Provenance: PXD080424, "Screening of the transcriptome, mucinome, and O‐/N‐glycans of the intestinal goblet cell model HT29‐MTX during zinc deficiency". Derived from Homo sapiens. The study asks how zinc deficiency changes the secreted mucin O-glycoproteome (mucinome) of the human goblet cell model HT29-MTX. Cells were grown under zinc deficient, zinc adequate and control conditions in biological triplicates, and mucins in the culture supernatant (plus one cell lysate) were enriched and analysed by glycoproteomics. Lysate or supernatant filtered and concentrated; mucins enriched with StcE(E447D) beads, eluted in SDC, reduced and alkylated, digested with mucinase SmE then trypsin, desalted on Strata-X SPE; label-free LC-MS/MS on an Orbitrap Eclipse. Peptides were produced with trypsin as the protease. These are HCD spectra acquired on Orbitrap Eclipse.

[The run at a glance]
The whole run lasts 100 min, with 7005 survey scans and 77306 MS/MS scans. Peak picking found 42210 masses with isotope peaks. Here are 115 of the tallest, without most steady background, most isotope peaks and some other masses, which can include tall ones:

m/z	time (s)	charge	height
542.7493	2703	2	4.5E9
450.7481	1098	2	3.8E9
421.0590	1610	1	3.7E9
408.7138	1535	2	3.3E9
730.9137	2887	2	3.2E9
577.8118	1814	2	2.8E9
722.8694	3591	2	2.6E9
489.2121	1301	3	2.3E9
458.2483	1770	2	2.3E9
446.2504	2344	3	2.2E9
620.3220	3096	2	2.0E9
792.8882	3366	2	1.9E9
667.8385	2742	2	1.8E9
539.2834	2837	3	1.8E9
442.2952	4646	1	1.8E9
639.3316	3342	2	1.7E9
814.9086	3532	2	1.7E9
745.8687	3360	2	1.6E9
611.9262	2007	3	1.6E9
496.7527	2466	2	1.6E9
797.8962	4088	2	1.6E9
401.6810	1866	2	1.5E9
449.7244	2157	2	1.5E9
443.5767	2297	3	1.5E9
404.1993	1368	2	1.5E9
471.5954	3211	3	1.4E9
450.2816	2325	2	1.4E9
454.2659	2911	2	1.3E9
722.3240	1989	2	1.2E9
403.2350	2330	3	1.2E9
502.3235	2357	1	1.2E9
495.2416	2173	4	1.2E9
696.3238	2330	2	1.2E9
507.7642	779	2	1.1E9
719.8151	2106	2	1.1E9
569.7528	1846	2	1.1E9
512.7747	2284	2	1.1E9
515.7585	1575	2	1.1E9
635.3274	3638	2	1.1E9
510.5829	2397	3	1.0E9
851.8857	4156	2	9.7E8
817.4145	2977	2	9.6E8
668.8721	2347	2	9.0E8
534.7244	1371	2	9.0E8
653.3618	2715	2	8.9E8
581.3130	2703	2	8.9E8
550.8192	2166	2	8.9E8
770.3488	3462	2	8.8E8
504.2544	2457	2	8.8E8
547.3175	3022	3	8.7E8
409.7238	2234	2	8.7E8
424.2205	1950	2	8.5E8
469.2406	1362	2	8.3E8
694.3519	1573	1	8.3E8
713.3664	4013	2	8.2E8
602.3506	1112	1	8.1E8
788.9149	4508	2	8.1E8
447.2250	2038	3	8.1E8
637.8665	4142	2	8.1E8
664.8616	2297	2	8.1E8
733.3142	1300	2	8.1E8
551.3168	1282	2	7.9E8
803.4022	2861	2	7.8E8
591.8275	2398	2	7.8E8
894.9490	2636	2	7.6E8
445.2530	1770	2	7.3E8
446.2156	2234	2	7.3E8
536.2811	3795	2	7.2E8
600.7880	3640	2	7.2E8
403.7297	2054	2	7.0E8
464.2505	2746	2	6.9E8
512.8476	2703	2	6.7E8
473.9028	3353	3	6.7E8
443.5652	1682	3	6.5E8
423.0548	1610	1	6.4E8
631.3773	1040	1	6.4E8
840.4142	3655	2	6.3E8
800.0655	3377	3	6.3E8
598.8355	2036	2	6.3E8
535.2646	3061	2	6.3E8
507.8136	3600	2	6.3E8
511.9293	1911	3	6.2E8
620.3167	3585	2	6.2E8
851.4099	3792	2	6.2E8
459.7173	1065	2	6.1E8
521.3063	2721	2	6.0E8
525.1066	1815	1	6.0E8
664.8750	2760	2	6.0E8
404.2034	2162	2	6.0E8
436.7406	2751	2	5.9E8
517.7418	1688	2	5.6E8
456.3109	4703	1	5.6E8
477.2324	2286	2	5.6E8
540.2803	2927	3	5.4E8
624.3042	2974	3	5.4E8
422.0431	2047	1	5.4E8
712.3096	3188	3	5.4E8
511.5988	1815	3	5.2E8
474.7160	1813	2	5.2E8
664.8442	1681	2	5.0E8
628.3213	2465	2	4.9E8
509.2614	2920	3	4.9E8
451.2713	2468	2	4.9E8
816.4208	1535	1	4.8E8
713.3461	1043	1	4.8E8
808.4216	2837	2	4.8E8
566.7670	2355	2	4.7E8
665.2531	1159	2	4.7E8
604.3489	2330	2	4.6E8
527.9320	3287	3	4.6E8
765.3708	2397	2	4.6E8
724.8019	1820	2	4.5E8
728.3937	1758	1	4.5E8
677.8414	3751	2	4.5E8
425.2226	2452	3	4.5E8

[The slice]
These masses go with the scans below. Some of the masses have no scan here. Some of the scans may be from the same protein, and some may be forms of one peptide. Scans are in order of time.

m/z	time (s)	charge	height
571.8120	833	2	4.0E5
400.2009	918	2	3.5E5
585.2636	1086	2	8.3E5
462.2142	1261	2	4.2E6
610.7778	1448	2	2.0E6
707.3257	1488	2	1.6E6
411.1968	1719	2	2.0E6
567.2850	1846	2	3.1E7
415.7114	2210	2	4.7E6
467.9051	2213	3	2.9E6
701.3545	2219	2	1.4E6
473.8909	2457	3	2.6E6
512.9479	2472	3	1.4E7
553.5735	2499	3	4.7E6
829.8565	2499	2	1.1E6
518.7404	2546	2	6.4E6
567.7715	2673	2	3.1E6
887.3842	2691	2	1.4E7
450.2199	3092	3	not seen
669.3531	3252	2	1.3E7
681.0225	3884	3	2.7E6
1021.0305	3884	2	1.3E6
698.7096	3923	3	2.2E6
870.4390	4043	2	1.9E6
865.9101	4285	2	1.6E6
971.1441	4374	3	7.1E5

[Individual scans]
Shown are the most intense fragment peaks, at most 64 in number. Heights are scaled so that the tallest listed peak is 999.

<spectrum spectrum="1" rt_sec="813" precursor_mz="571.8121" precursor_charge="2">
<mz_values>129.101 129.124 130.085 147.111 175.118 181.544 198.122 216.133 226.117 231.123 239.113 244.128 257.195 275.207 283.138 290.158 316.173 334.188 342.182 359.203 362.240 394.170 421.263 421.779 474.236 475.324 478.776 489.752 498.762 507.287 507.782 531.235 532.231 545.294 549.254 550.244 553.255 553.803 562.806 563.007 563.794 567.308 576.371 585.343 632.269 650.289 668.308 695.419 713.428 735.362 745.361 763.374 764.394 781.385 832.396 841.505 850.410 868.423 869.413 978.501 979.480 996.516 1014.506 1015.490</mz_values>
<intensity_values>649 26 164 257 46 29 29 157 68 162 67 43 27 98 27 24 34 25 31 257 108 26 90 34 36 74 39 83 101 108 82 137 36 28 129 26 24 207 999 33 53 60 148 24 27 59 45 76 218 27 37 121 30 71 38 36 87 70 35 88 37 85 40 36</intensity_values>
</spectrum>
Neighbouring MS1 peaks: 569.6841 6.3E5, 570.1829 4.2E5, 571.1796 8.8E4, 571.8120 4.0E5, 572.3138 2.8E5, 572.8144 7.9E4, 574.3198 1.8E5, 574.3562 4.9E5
Peptide candidates:
* EGDKHTLSKK (confidence 0.99)
Fragment assignments:
mz,ion
147.11,y1 +K
275.21,y2 +K
362.24,y3 +S
475.32,y4 +L
576.37,y5 +T
713.43,y6 +H
421.26,y7++ +K
478.78,y8++ +D
507.29,y9++ +G
668.31,b6
781.39,b7 +L
868.42,b8 +S
996.52,b9 +K
498.76,b9++
129.10,y1-H2O
130.09,y1-NH3
257.20,y2-H2O
695.42,y6-H2O
650.29,b6-H2O
763.37,b7-H2O
850.41,b8-H2O
978.50,b9-H2O
979.48,b9-NH3
489.75,b9-H2O++
562.81,parent-H2O++
198.12,int(SK-H2O)
216.13,int(SK)
239.11,int(HT)
244.13,int(DK)

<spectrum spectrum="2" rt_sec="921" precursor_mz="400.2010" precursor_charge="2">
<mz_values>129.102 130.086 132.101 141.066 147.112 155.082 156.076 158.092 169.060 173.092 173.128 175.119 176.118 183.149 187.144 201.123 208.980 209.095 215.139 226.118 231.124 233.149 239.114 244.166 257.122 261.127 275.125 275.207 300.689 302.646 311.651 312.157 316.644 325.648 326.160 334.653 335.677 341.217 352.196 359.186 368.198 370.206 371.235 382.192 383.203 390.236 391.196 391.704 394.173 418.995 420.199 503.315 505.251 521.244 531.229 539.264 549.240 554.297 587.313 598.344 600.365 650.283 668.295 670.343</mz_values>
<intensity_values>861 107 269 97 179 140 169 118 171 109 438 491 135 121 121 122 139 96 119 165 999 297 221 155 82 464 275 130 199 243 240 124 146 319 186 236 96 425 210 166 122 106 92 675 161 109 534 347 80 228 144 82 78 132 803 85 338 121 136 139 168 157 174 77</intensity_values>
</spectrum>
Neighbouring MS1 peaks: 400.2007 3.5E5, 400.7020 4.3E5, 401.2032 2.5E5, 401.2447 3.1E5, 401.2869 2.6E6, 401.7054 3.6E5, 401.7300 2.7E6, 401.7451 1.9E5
Compared with scan 1, this peptide measures about 343.22 Da lighter. The peaks in common include scan 1's b6. Shifted by that mass, divided by the ion's charge: that scan's y4 to 132.10 (y1 here), y5 to 233.15 (y2 here), y6 to 370.21 (y3 here), y9++ to 335.68 (y6++ here).
Peptide candidates:
* EGDKHTL (confidence 0.90)
Fragment assignments:
mz,ion
132.10,y1 +L
233.15,y2 +T
370.21,y3 +H
670.34,y6 +GDK
335.68,y6++
668.30,b6
334.65,b6++
215.14,y2-H2O
352.20,y3-H2O
169.06,b2-H2O
549.24,b5-H2O
275.13,b5-H2O++
650.28,b6-H2O
325.65,b6-H2O++
391.20,parent-H2O++

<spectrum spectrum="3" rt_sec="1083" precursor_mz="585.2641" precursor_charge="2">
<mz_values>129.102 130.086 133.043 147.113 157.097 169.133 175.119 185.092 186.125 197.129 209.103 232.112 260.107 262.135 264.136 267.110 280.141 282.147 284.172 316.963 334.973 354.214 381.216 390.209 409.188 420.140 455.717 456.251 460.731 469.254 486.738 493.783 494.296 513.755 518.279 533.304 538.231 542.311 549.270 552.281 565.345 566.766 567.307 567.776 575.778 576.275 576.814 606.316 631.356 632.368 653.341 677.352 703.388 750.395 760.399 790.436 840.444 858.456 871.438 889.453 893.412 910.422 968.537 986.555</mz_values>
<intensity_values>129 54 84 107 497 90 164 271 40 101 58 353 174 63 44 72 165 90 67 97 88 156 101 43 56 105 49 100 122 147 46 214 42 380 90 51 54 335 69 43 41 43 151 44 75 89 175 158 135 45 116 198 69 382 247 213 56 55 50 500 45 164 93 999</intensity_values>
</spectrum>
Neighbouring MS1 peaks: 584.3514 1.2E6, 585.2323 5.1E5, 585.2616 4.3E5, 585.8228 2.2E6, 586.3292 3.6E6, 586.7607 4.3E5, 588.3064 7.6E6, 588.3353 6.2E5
Peptide candidates:
* C[Carbamidomethyl]VC[Carbamidomethyl]PPGHSGAK (confidence 0.90)
Fragment assignments:
mz,ion
147.11,y1 +K
653.34,y7
750.40,y8 +P
910.42,y9 +C[Carbamidomethyl]
455.72,y9++
260.11,b2 +C[Carbamidomethyl]V
420.14,b3 +C[Carbamidomethyl]
129.10,y1-H2O
130.09,y1-NH3
133.04,a1
232.11,a2

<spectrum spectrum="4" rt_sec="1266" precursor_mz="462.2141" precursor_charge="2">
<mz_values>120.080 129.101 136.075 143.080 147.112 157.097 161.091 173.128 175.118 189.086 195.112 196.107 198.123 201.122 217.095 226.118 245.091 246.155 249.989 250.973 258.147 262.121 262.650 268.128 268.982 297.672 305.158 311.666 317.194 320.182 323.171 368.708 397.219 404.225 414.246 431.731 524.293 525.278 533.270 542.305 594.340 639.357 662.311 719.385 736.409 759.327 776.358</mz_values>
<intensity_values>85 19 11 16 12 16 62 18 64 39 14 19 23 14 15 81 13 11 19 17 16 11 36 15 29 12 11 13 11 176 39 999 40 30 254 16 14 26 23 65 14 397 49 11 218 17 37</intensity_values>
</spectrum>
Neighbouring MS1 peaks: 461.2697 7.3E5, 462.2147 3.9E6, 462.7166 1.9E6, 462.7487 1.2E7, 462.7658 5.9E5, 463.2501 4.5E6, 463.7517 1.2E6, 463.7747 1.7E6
Peptide candidates:
* FNEETQR (confidence 0.90)
Fragment assignments:
mz,ion
175.12,y1 +R
404.23,y3 +TQ
533.27,y4 +E
662.31,y5 +E
776.36,y6 +N
262.12,b2 +FN
759.33,y6-NH3
245.09,b2-NH3
120.08,Imm-F

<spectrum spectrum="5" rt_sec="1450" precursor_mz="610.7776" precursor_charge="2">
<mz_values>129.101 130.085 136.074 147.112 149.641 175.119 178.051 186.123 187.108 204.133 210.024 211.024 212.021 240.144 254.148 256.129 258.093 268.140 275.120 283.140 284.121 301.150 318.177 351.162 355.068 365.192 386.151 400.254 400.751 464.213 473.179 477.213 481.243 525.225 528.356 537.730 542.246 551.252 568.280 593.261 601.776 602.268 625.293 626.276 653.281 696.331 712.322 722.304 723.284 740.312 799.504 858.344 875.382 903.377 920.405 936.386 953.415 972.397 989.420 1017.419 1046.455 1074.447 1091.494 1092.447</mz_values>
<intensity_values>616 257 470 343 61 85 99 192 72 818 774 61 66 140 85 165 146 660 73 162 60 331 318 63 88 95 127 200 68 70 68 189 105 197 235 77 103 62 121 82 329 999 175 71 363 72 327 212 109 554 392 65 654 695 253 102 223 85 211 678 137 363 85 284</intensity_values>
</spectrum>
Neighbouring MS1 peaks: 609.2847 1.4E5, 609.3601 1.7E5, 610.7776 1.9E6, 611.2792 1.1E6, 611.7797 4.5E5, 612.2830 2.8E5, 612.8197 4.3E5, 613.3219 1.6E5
Peptide candidates:
* [Gln->pyro-Glu]-QRPC[Carbamidomethyl]QSYNGK (confidence 0.99)
Fragment assignments:
mz,ion
147.11,y1 +K
204.13,y2 +G
318.18,y3 +N
481.24,y4 +Y
568.28,y5 +S
696.33,y6 +Q
953.42,y8 +PC[Carbamidomethyl]
477.21,y8++
268.14,b2 +[Gln->pyro-Glu]-QR
365.19,b3 +P
525.23,b4 +C[Carbamidomethyl]
653.28,b5 +Q
740.31,b6 +S
903.38,b7 +Y
1017.42,b8 +N
1074.45,b9 +G
537.73,b9++
129.10,y1-H2O
130.09,y1-NH3
186.12,y2-H2O
187.11,y2-NH3
301.15,y3-NH3
464.21,y4-NH3
551.25,y5-NH3
936.39,y8-NH3
1091.49,y9-H2O
722.30,b6-H2O
723.28,b6-NH3
240.14,a2
712.32,a6
875.38,a7
989.42,a8
601.78,parent-H2O++
602.27,parent-NH3++
258.09,int(PC[Carbamidomethyl])
386.15,int(PC[Carbamidomethyl]Q)
473.18,int(PC[Carbamidomethyl]QS)
136.07,Imm-Y

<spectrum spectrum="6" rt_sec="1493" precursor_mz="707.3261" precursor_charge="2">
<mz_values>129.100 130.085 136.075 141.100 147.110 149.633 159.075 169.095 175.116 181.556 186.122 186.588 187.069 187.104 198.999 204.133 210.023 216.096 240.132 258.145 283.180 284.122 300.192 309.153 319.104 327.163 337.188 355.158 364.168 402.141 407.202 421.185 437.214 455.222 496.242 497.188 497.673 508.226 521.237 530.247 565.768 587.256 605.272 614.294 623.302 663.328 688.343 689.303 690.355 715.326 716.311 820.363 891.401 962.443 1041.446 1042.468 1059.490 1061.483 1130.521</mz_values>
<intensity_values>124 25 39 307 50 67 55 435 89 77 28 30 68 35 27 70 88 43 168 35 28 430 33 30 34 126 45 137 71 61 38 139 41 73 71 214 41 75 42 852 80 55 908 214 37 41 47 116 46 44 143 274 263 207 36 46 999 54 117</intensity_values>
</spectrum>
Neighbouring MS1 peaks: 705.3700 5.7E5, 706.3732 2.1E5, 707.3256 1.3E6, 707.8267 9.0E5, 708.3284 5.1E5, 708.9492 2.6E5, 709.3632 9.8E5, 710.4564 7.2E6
Peptide candidates:
* DAPAPAASQPSGC[Carbamidomethyl]GK (confidence 0.99)
Fragment assignments:
mz,ion
147.11,y1 +K
204.13,y2 +G
364.17,y3 +C[Carbamidomethyl]
421.19,y4 +G
508.23,y5 +S
605.27,y6 +P
820.36,y8 +SQ
891.40,y9 +A
962.44,y10 +A
1059.49,y11 +P
530.25,y11++
1130.52,y12 +A
565.77,y12++
614.29,y13++ +P
187.07,b2 +DA
284.12,b3 +P
355.16,b4 +A
130.09,y1-NH3
186.12,y2-H2O
187.10,y2-NH3
587.26,y6-H2O
715.33,y7-H2O
716.31,y7-NH3
1042.47,y11-NH3
521.24,y11-H2O++
159.08,a2
240.13,int(APA)
337.19,int(APAP)
455.22,int(PAASQ)

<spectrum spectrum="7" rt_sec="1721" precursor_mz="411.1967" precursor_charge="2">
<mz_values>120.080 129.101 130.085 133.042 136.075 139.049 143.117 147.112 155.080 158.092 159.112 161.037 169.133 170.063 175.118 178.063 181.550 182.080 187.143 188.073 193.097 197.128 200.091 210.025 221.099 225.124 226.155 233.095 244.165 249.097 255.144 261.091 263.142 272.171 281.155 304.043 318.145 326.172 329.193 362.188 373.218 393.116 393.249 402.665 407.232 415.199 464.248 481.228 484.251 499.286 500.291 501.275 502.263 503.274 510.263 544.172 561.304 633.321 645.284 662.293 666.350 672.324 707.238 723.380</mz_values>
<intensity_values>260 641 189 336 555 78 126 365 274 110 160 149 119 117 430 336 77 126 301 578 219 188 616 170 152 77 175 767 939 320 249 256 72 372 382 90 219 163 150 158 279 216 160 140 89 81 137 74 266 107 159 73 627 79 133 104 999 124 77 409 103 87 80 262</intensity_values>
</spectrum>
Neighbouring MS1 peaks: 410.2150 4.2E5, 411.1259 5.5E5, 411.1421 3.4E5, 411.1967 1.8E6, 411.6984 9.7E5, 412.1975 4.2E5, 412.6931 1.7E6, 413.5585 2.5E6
Peptide candidates:
* MEPGYPK (confidence 0.99)
Fragment assignments:
mz,ion
147.11,y1 +K
244.17,y2 +P
407.23,y3 +Y
464.25,y4 +G
561.30,y5 +P
281.16,y5++
261.09,b2 +ME
129.10,y1-H2O
130.09,y1-NH3
226.16,y2-H2O
672.32,y6-H2O
233.10,a2
318.15,int(PGY)
415.20,int(PGYP)
136.08,Imm-Y

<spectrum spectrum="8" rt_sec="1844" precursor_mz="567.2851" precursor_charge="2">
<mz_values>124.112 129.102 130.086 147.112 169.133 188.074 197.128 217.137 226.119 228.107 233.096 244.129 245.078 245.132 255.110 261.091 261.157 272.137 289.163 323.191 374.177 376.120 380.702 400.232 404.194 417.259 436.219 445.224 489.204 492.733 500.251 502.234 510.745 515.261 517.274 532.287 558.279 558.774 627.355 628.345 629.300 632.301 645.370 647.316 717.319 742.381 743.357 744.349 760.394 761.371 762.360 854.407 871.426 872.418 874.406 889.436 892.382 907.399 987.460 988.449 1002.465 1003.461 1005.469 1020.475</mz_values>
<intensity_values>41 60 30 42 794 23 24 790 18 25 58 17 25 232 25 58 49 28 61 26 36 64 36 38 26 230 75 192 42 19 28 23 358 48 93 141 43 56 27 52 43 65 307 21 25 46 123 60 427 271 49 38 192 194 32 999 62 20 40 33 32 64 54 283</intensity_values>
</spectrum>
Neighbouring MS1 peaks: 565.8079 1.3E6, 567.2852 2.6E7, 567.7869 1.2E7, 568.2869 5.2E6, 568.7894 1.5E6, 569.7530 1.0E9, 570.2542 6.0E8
Peptide candidates:
* LMEDLDRNK (confidence 0.99)
Fragment assignments:
mz,ion
147.11,y1 +K
261.16,y2 +N
417.26,y3 +R
532.29,y4 +D
645.37,y5 +L
323.19,y5++
760.39,y6 +D
380.70,y6++
889.44,y7 +E
445.22,y7++
1020.48,y8 +M
510.75,y8++
245.13,b2 +LM
374.18,b3 +E
489.20,b4 +D
717.32,b6 +LD
987.46,b8 +RN
129.10,y1-H2O
130.09,y1-NH3
244.13,y2-NH3
400.23,y3-NH3
515.26,y4-NH3
627.36,y5-H2O
628.35,y5-NH3
742.38,y6-H2O
871.43,y7-H2O
872.42,y7-NH3
436.22,y7-H2O++
1002.47,y8-H2O
1003.46,y8-NH3
502.23,y8-NH3++
217.14,a2
558.28,parent-H2O++
558.77,parent-NH3++
233.10,int(ME-CO)
245.08,int(ED)
261.09,int(ME)
272.14,int(DR)
376.12,int(MED)
500.25,int(DLDR)

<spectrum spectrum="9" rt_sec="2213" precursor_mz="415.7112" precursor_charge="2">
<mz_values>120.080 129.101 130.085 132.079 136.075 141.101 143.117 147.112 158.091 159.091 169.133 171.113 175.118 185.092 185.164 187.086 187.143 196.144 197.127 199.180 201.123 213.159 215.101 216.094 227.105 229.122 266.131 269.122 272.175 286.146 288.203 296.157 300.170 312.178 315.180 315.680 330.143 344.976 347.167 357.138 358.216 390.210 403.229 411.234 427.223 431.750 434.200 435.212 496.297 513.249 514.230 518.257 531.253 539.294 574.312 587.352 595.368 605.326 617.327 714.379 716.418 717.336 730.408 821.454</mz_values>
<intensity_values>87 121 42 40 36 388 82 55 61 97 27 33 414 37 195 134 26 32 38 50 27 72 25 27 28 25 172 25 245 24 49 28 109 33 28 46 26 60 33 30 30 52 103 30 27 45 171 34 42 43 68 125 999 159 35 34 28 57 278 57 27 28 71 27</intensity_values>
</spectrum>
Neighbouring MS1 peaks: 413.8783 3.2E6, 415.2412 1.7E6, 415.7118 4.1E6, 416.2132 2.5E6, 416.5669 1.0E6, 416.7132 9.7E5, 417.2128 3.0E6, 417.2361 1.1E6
Peptide candidates:
* LWPSGDR (confidence 0.98)
Fragment assignments:
mz,ion
175.12,y1 +R
347.17,y3 +GD
434.20,y4 +S
531.25,y5 +P
266.13,y5++
717.34,y6 +W
300.17,b2 +LW
158.09,y1-NH3
330.14,y3-NH3
513.25,y5-H2O
514.23,y5-NH3
272.18,a2
185.09,int(PS)
357.14,int(PSGD)
159.09,Imm-W

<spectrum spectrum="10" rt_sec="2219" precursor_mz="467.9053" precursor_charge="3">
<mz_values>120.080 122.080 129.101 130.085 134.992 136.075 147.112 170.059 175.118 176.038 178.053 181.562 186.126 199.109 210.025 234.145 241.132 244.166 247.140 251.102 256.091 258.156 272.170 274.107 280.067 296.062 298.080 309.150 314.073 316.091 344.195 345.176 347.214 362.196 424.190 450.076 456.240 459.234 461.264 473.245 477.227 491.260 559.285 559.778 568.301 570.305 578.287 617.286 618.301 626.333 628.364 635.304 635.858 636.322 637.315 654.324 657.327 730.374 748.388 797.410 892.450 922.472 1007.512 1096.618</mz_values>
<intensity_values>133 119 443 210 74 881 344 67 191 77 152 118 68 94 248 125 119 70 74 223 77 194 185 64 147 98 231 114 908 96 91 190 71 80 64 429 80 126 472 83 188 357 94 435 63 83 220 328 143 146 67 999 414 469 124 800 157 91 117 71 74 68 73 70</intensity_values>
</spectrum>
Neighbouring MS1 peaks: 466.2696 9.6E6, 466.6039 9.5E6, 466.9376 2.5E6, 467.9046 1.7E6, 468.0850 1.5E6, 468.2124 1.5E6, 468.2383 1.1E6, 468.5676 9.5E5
Peptide candidates:
* KAFSGYLGTDQSK (confidence 0.99)
Fragment assignments:
mz,ion
147.11,y1 +K
234.15,y2 +S
477.23,y4 +DQ
578.29,y5 +T
635.30,y6 +G
748.39,y7 +L
637.32,y12++
347.21,b3 +KAF
491.26,b5 +SG
654.32,b6 +Y
129.10,y1-H2O
130.09,y1-NH3
344.20,y3-H2O
345.18,y3-NH3
617.29,y6-H2O
309.15,y6-H2O++
730.37,y7-H2O
473.25,b5-H2O
636.32,b6-H2O
626.33,a6
120.08,Imm-F
136.08,Imm-Y

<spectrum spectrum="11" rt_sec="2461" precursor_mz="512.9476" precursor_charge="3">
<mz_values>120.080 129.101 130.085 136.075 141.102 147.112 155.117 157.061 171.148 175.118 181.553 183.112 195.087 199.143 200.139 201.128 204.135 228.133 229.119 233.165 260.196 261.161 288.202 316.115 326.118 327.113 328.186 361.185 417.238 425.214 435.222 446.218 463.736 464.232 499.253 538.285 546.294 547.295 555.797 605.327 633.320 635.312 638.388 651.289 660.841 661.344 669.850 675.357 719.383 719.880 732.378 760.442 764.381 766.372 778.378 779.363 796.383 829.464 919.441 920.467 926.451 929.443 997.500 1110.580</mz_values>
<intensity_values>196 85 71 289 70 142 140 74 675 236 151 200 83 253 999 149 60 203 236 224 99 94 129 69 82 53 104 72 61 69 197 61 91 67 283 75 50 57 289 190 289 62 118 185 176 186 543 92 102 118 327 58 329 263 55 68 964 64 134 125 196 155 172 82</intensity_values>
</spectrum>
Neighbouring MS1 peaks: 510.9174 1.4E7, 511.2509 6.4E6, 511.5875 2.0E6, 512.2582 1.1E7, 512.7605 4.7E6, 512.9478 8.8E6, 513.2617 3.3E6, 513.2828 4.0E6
Peptide candidates:
* VVEVLAGHGHLYSR (confidence 0.99)
Fragment assignments:
mz,ion
175.12,y1 +R
425.21,y3 +YS
675.36,y5 +HL
732.38,y6 +G
435.22,y7++ +H
926.45,y8 +G
463.74,y8++
997.50,y9 +A
499.25,y9++
1110.58,y10 +L
555.80,y10++
605.33,y11++ +V
669.85,y12++ +E
719.38,y13++ +V
199.14,b2 +VV
328.19,b3 +E
660.84,y12-H2O++
661.34,y12-NH3++
171.15,a2
136.08,Imm-Y
719.88,y13++ isotope

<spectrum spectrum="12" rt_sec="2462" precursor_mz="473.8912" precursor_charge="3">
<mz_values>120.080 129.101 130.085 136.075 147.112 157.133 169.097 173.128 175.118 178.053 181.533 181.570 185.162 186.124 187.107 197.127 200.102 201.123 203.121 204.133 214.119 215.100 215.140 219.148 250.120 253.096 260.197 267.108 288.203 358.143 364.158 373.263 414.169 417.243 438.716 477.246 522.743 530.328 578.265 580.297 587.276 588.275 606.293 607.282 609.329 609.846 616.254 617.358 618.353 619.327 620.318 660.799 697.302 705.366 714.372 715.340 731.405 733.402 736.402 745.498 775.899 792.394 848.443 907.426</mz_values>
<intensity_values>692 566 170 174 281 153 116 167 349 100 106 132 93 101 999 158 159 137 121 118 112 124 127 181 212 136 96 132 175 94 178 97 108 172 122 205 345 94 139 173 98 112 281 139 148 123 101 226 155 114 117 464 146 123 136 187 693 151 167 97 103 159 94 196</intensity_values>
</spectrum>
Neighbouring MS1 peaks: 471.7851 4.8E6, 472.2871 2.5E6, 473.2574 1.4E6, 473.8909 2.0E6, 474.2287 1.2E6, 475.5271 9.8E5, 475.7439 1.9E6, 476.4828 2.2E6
Peptide candidates:
* VFEHDSVELNCK (confidence 0.99)
Fragment assignments:
mz,ion
147.11,y1 +K
250.12,y2 +C
364.16,y3 +N
477.25,y4 +L
606.29,y5 +E
705.37,y6 +V
792.39,y7 +S
907.43,y8 +D
522.74,y9++ +H
660.80,y11++ +FE
129.10,y1-H2O
130.09,y1-NH3
588.28,y5-H2O
578.27,y10-H2O++
697.30,b6-H2O
219.15,a2
120.08,Imm-F

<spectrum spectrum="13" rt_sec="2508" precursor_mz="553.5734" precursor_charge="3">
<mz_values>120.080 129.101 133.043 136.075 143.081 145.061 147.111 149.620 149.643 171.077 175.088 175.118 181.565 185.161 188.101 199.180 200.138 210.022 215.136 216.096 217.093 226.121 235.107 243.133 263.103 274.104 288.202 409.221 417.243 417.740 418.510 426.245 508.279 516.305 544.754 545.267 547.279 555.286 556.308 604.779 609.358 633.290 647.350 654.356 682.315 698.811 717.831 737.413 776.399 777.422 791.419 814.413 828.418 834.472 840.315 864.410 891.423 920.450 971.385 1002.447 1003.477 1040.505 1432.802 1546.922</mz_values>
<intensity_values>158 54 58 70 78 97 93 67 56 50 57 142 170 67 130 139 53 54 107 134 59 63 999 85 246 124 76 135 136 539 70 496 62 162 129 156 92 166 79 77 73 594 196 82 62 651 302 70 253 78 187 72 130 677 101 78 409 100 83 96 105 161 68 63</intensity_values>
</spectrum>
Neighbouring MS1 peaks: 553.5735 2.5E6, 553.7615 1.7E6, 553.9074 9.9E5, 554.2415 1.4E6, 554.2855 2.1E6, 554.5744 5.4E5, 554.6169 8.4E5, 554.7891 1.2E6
Peptide candidates:
* DFMGC[Carbamidomethyl]QEHVEPGPR (confidence 0.99)
Fragment assignments:
mz,ion
175.12,y1 +R
426.25,y4 +PGP
555.29,y5 +E
654.36,y6 +V
791.42,y7 +H
920.45,y8 +E
604.78,y10++ +C[Carbamidomethyl]Q
633.29,y11++ +G
698.81,y12++ +M
263.10,b2 +DF
409.22,y4-NH3
235.11,a2
120.08,Imm-F
133.04,Imm-C(cam)

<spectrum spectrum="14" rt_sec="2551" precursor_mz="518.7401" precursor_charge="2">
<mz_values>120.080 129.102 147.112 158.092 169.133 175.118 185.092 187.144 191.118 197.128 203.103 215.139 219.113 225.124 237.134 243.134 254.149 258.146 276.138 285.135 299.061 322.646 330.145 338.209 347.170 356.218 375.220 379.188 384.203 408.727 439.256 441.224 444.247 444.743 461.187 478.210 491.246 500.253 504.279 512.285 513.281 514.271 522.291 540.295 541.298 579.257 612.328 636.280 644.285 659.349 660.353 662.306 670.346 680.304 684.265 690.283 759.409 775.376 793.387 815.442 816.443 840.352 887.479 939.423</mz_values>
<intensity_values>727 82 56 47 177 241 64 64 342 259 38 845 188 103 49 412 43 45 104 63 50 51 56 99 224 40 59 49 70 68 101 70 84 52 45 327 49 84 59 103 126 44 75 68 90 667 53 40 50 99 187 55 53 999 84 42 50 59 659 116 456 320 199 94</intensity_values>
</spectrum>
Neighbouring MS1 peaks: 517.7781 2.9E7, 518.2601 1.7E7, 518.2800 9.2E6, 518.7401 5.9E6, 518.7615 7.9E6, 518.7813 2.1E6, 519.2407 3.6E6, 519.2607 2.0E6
Peptide candidates:
* PVGVC[Carbamidomethyl]SMMR (confidence 0.80)
Fragment assignments:
mz,ion
175.12,y1 +R
684.27,y5
840.35,y7 +GV
939.42,y8 +V
197.13,b2 +PV
254.15,b3 +G
158.09,y1-NH3
169.13,a2

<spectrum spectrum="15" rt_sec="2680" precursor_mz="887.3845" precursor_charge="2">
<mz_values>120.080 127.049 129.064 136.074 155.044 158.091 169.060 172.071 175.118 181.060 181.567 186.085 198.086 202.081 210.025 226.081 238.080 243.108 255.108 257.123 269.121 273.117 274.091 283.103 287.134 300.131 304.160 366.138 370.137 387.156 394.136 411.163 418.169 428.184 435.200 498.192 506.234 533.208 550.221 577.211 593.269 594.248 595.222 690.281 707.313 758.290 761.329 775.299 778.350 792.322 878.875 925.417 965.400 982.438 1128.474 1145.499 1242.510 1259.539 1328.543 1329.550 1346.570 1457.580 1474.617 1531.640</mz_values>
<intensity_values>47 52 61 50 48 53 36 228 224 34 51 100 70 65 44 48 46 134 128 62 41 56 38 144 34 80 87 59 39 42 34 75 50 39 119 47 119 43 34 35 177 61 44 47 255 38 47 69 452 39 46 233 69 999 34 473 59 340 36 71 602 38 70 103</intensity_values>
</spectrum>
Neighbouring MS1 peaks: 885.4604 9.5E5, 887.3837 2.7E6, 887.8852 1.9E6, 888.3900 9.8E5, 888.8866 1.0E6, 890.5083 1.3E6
Peptide candidates:
* GNAGQSNYGFANSAMER (confidence 0.99)
Fragment assignments:
mz,ion
175.12,y1 +R
304.16,y2 +E
435.20,y3 +M
506.23,y4 +A
593.27,y5 +S
707.31,y6 +N
778.35,y7 +A
925.42,y8 +F
982.44,y9 +G
1145.50,y10 +Y
1259.54,y11 +N
1346.57,y12 +S
1474.62,y13 +Q
1531.64,y14 +G
172.07,b2 +GN
243.11,b3 +A
300.13,b4 +G
428.18,b5 +Q
792.32,b8 +SNY
158.09,y1-NH3
287.13,y2-NH3
418.17,y3-NH3
690.28,y6-NH3
761.33,y7-NH3
965.40,y9-NH3
1128.47,y10-NH3
1242.51,y11-NH3
1329.55,y12-NH3
155.04,b2-NH3
226.08,b3-NH3
283.10,b4-NH3
411.16,b5-NH3
498.19,b6-NH3
775.30,b8-NH3
878.88,parent-NH3++
129.06,int(AG)
186.09,int(NA)
202.08,int(SN)
255.11,int(GQS-H2O)
257.12,int(AGQ)
273.12,int(GQS)
120.08,Imm-F
136.07,Imm-Y

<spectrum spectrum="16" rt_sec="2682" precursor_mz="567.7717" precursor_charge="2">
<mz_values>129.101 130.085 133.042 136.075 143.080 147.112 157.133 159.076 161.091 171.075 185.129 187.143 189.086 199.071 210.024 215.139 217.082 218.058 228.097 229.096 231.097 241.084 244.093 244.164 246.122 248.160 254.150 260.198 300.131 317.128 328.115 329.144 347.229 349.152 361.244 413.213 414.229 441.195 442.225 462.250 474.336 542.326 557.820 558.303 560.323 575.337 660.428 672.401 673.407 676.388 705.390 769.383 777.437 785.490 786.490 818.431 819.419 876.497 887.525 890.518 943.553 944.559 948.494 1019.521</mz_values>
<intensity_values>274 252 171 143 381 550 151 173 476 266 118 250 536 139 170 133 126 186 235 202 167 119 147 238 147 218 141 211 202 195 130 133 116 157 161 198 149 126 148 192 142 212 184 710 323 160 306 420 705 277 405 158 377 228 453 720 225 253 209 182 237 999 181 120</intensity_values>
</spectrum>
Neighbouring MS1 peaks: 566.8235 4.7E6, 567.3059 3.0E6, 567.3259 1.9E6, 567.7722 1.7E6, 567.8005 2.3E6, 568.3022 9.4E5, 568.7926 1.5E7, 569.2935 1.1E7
Peptide candidates: no reliable match

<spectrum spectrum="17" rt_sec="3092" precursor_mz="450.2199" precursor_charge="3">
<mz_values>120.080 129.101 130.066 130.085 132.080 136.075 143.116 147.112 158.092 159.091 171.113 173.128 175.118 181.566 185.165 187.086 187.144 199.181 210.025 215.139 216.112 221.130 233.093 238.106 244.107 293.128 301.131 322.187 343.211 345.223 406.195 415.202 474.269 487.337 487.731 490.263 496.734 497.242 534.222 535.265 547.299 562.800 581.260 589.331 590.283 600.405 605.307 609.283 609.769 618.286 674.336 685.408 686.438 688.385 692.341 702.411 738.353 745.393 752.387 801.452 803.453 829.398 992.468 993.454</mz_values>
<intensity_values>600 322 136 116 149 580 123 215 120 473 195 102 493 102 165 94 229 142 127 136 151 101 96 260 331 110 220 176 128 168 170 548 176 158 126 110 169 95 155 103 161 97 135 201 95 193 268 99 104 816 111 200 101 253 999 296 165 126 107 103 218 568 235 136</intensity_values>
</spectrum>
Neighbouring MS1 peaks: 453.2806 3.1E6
Peptide candidates:
* LGWYHSMEAVR (confidence 0.99)
Fragment assignments:
mz,ion
175.12,y1 +R
345.22,y3 +AV
474.27,y4 +E
605.31,y5 +M
692.34,y6 +S
829.40,y7 +H
415.20,y7++
992.47,y8 +Y
496.73,y8++
618.29,y10++ +GW
171.11,b2 +LG
158.09,y1-NH3
674.34,y6-H2O
406.20,y7-H2O++
487.73,y8-H2O++
581.26,y9-NH3++
609.28,y10-H2O++
609.77,y10-NH3++
143.12,a2
216.11,int(GW-CO)
244.11,int(GW)
301.13,int(YH)
136.08,Imm-Y
159.09,Imm-W

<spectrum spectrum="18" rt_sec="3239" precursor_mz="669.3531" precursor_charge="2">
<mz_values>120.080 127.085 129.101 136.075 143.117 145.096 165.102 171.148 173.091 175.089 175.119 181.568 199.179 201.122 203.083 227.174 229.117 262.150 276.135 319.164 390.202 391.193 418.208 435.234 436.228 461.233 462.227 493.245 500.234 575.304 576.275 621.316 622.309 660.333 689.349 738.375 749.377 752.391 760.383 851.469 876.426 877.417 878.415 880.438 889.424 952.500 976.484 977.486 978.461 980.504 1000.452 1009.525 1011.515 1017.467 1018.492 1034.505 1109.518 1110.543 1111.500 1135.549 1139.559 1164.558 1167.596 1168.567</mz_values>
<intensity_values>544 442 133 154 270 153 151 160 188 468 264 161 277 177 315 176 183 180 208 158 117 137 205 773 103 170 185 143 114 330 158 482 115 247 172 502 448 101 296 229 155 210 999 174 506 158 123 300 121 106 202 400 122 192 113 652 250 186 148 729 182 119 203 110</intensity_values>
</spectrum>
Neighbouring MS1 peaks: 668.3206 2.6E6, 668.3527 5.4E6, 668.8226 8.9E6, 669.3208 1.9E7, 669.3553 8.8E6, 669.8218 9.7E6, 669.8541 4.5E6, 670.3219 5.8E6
Peptide candidates:
* GLGTGTLYIAESR (confidence 0.90)
Fragment assignments:
mz,ion
175.12,y1 +R
262.15,y2 +S
391.19,y3 +E
462.23,y4 +A
575.30,y5 +I
738.38,y6 +Y
851.47,y7 +L
952.50,y8 +T
1009.53,y9 +G
1167.60,y11 +GT
143.12,a2
136.08,Imm-Y
Further peaks fit a co-eluting peptide: AMTGVEQWPYR (2+), giving b2 203.08, y3 435.23, y4 621.32, y6 878.42, y7 977.49, b9 1000.45, y8 1034.51, y9 1135.55

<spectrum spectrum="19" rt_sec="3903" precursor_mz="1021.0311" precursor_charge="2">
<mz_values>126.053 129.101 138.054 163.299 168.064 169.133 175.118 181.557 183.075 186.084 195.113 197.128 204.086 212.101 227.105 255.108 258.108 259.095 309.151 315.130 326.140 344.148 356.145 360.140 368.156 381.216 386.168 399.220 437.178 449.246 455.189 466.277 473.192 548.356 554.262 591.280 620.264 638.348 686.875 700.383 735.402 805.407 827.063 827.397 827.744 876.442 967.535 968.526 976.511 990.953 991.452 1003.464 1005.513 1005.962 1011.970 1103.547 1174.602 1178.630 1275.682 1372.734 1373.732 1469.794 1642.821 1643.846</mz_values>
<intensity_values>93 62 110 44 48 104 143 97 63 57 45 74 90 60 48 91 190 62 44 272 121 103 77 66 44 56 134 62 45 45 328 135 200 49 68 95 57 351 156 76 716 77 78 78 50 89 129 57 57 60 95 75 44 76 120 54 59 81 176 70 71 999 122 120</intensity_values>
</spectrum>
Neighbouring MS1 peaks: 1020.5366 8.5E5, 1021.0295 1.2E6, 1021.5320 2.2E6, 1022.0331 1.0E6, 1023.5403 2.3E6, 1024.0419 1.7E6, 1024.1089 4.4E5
Peptide candidates:
* [Acetyl]-SAGGASVPPPPNPAVSFPPPR (confidence 0.99)
Fragment assignments:
mz,ion
175.12,y1 +R
466.28,y4 +PPP
700.38,y6 +SF
967.54,y9 +PAV
1178.63,y11 +PN
1275.68,y12 +P
638.35,y12++
1372.73,y13 +P
686.88,y13++
1469.79,y14 +P
735.40,y14++
258.11,b3 +[Acetyl]-SAG
315.13,b4 +G
386.17,b5 +A
473.19,b6 +S
449.25,y4-NH3
183.08,b2-H2O
368.16,b5-H2O
455.19,b6-H2O
554.26,b7-H2O
169.13,int(VP-CO)
195.11,int(PP)
197.13,int(VP)
212.10,int(PN)
381.22,int(SVPP)
1373.73,y13 isotope

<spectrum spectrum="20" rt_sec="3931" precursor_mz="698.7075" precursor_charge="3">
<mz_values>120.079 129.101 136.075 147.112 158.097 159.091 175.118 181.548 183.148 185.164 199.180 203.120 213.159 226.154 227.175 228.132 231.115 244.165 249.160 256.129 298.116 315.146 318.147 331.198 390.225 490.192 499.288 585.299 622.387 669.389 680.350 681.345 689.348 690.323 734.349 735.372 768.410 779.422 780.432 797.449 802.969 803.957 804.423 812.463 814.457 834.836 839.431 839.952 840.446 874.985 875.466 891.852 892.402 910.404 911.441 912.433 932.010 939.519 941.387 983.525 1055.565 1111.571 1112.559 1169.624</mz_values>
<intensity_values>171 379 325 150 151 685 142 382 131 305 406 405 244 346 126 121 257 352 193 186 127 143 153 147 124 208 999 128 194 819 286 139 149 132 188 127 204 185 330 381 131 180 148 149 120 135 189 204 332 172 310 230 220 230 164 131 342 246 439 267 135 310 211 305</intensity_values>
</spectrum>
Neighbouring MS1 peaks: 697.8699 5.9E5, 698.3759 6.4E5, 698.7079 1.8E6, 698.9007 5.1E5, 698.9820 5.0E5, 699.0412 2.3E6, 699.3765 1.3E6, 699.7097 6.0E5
Peptide candidates:
* GDPGYPKPISVWQGIPASPK (confidence 0.90)
Fragment assignments:
mz,ion
147.11,y1 +K
244.17,y2 +P
331.20,y3 +S
499.29,y5 +PA
669.39,y7 +GI
797.45,y8 +Q
983.53,y9 +W
1169.62,y11 +SV
802.97,y15++
490.19,b5
1111.57,b11
129.10,y1-H2O
226.15,y2-H2O
780.43,y8-NH3
390.23,y8-H2O++
256.13,int(PAS)
622.39,int(PKPISV)
136.08,Imm-Y
159.09,Imm-W

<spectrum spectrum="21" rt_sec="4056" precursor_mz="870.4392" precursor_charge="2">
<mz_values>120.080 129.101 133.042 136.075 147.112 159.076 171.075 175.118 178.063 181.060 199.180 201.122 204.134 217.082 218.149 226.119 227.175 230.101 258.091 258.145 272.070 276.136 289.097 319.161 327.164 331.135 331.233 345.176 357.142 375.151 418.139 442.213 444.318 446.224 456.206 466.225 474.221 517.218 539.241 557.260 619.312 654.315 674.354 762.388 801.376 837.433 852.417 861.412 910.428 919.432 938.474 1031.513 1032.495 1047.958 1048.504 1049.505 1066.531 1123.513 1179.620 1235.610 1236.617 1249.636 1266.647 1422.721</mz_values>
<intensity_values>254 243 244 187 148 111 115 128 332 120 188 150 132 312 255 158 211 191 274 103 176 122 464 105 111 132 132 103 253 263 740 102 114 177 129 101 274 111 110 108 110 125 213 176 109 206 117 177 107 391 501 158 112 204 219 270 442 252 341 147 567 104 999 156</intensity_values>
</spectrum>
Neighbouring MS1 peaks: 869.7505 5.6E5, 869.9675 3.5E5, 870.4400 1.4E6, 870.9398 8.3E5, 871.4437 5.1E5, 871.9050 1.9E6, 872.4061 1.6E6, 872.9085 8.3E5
Peptide candidates:
* TDTGVSLQTYDDLLAK (confidence 0.99)
Fragment assignments:
mz,ion
147.11,y1 +K
218.15,y2 +A
331.23,y3 +L
444.32,y4 +L
837.43,y7 +YDD
938.47,y8 +T
1066.53,y9 +Q
1179.62,y10 +L
1266.65,y11 +S
1422.72,y13 +GV
762.39,y14++ +T
217.08,b2 +TD
375.15,b4 +TG
474.22,b5 +V
129.10,y1-H2O
201.12,y2-NH3
1049.51,y9-NH3
1249.64,y11-NH3
674.35,y12-H2O++
357.14,b4-H2O
456.21,b5-H2O
1048.50,b10-H2O
446.22,a5
159.08,int(TG)
199.18,int(LL-CO)
227.18,int(LL)
258.15,int(TGV)
345.18,int(TGVS)
136.08,Imm-Y

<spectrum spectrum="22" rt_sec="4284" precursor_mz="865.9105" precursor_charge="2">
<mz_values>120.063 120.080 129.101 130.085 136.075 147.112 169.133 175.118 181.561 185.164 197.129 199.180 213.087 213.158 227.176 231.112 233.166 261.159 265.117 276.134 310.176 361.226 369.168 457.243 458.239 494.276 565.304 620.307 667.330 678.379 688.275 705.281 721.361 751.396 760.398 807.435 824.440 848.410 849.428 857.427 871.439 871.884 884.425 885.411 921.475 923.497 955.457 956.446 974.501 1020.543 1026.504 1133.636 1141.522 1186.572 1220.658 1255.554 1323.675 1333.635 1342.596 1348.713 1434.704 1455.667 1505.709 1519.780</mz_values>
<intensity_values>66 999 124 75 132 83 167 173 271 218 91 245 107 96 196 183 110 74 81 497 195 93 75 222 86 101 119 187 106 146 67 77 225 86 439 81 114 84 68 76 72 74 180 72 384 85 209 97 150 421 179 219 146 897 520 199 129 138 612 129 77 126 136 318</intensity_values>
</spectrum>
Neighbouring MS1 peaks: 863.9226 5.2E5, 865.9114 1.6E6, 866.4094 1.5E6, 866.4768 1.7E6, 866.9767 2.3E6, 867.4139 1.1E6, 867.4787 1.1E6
Peptide candidates:
* GAFLSNDAAYTYFYK (confidence 0.99)
Fragment assignments:
mz,ion
147.11,y1 +K
310.18,y2 +Y
457.24,y3 +F
620.31,y4 +Y
721.36,y5 +T
884.43,y6 +Y
955.46,y7 +A
1026.50,y8 +A
1141.52,y9 +D
1255.55,y10 +N
1342.60,y11 +S
1455.67,y12 +L
276.13,b3 +GAF
129.10,y1-H2O
130.09,y1-NH3
458.24,b5-H2O
120.08,Imm-F
136.08,Imm-Y
Further peaks fit a co-eluting peptide: VIGNQSLVNELAFTAR (2+), giving y1 175.12, b2 213.16, y7 807.44, y8 921.48, y9 1020.54, y10 1133.64, y11 1220.66, y12 1348.71, y14 1519.78

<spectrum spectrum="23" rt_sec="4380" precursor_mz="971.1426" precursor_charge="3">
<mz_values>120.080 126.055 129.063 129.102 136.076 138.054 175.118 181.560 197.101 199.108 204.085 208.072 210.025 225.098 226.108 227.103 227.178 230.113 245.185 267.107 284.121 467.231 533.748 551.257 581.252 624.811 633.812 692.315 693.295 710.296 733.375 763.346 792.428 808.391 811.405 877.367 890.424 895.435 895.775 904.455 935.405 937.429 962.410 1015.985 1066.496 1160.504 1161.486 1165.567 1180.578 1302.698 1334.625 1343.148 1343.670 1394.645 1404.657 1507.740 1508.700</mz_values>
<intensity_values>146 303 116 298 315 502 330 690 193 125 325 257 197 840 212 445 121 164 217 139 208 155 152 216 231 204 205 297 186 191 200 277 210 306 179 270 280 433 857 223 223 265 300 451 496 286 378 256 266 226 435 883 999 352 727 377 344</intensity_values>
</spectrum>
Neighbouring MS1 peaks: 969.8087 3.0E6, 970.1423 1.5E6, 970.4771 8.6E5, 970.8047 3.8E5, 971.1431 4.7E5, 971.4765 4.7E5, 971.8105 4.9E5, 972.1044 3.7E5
Peptide candidates:
* KYQMTGVEEVTQIPQEEHAANGPELL (confidence 0.90)
Fragment assignments:
mz,ion
245.19,y2 +LL
1404.66,y13
551.26,b4
808.39,b7 +TGV
937.43,b8 +E
1066.50,b9 +E
533.75,b9++
1165.57,b10 +V
633.81,b11++ +T
1394.65,b12 +Q
1507.74,b13 +I
904.46,y9-NH3
692.32,b6-NH3
624.81,b11-H2O++
284.12,int(GPE)
136.08,Imm-Y

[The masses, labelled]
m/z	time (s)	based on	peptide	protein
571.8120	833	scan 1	EGDKHTLSKK	S100A6
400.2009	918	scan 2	EGDKHTL	S100A6
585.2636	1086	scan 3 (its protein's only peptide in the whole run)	C[Carbamidomethyl]VC[Carbamidomethyl]PPGHSGAK	JAG1 (rests on one peptide)
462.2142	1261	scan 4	FNEETQR	MMP15
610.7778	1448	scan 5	[Gln->pyro-Glu]-QRPC[Carbamidomethyl]QSYNGK	TSPAN8
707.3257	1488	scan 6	DAPAPAASQPSGC[Carbamidomethyl]GK	SCLY
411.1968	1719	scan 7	MEPGYPK	MMP15 (or a close relative)
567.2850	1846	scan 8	LMEDLDRNK	S100A6
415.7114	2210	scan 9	LWPSGDR	PAICS
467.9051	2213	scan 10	KAFSGYLGTDQSK	ESD
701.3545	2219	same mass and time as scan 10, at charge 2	KAFSGYLGTDQSK	ESD
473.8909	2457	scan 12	VFEHDSVELNCK	ESD
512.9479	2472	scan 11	VVEVLAGHGHLYSR	FASN
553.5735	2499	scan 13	DFMGC[Carbamidomethyl]QEHVEPGPR	MMP15
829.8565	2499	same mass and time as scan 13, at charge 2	DFMGC[Carbamidomethyl]QEHVEPGPR	MMP15
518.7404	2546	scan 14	PVGVC[Carbamidomethyl]SMMR (uncertain)	AGMAT, if the peptide is right
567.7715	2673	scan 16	unknown	-
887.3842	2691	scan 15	GNAGQSNYGFANSAMER	FASN
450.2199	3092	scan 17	LGWYHSMEAVR	MMP15
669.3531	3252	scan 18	GLGTGTLYIAESR	CLNS1A
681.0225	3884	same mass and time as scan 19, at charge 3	[Acetyl]-SAGGASVPPPPNPAVSFPPPR	MAL2
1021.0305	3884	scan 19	[Acetyl]-SAGGASVPPPPNPAVSFPPPR	MAL2
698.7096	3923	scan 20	GDPGYPKPISVWQGIPASPK	MMP15
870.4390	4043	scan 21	TDTGVSLQTYDDLLAK	GDF15
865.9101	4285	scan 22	GAFLSNDAAYTYFYK	MMP15
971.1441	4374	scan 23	KYQMTGVEEVTQIPQEEHAANGPELL	ADAM10

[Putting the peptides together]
- Scans 1, 2 and 8: 3 peptides of Protein S100-A6 (S100A6, P06703). These scans cover residues 23-32 and 56-64 of its 90 residues.
- Scans 4, 7, 13, 17, 20 and 22: 6 peptides of Matrix metalloproteinase-15 (MMP15, P51511). These scans cover residues 155-165, 489-530, 544-550 and 555-568 of its 669 residues. 1 of the peptides could also come from a close relative.
- Scans 10 and 12: 2 peptides of S-formylglutathione hydrolase (ESD, P10768). These scans cover residues 18-29 and 186-198 of its 282 residues.
- Scans 11 and 15: 2 peptides of Fatty acid synthase (FASN, P49327). These scans cover residues 1242-1255 and 2027-2043 of its 2511 residues.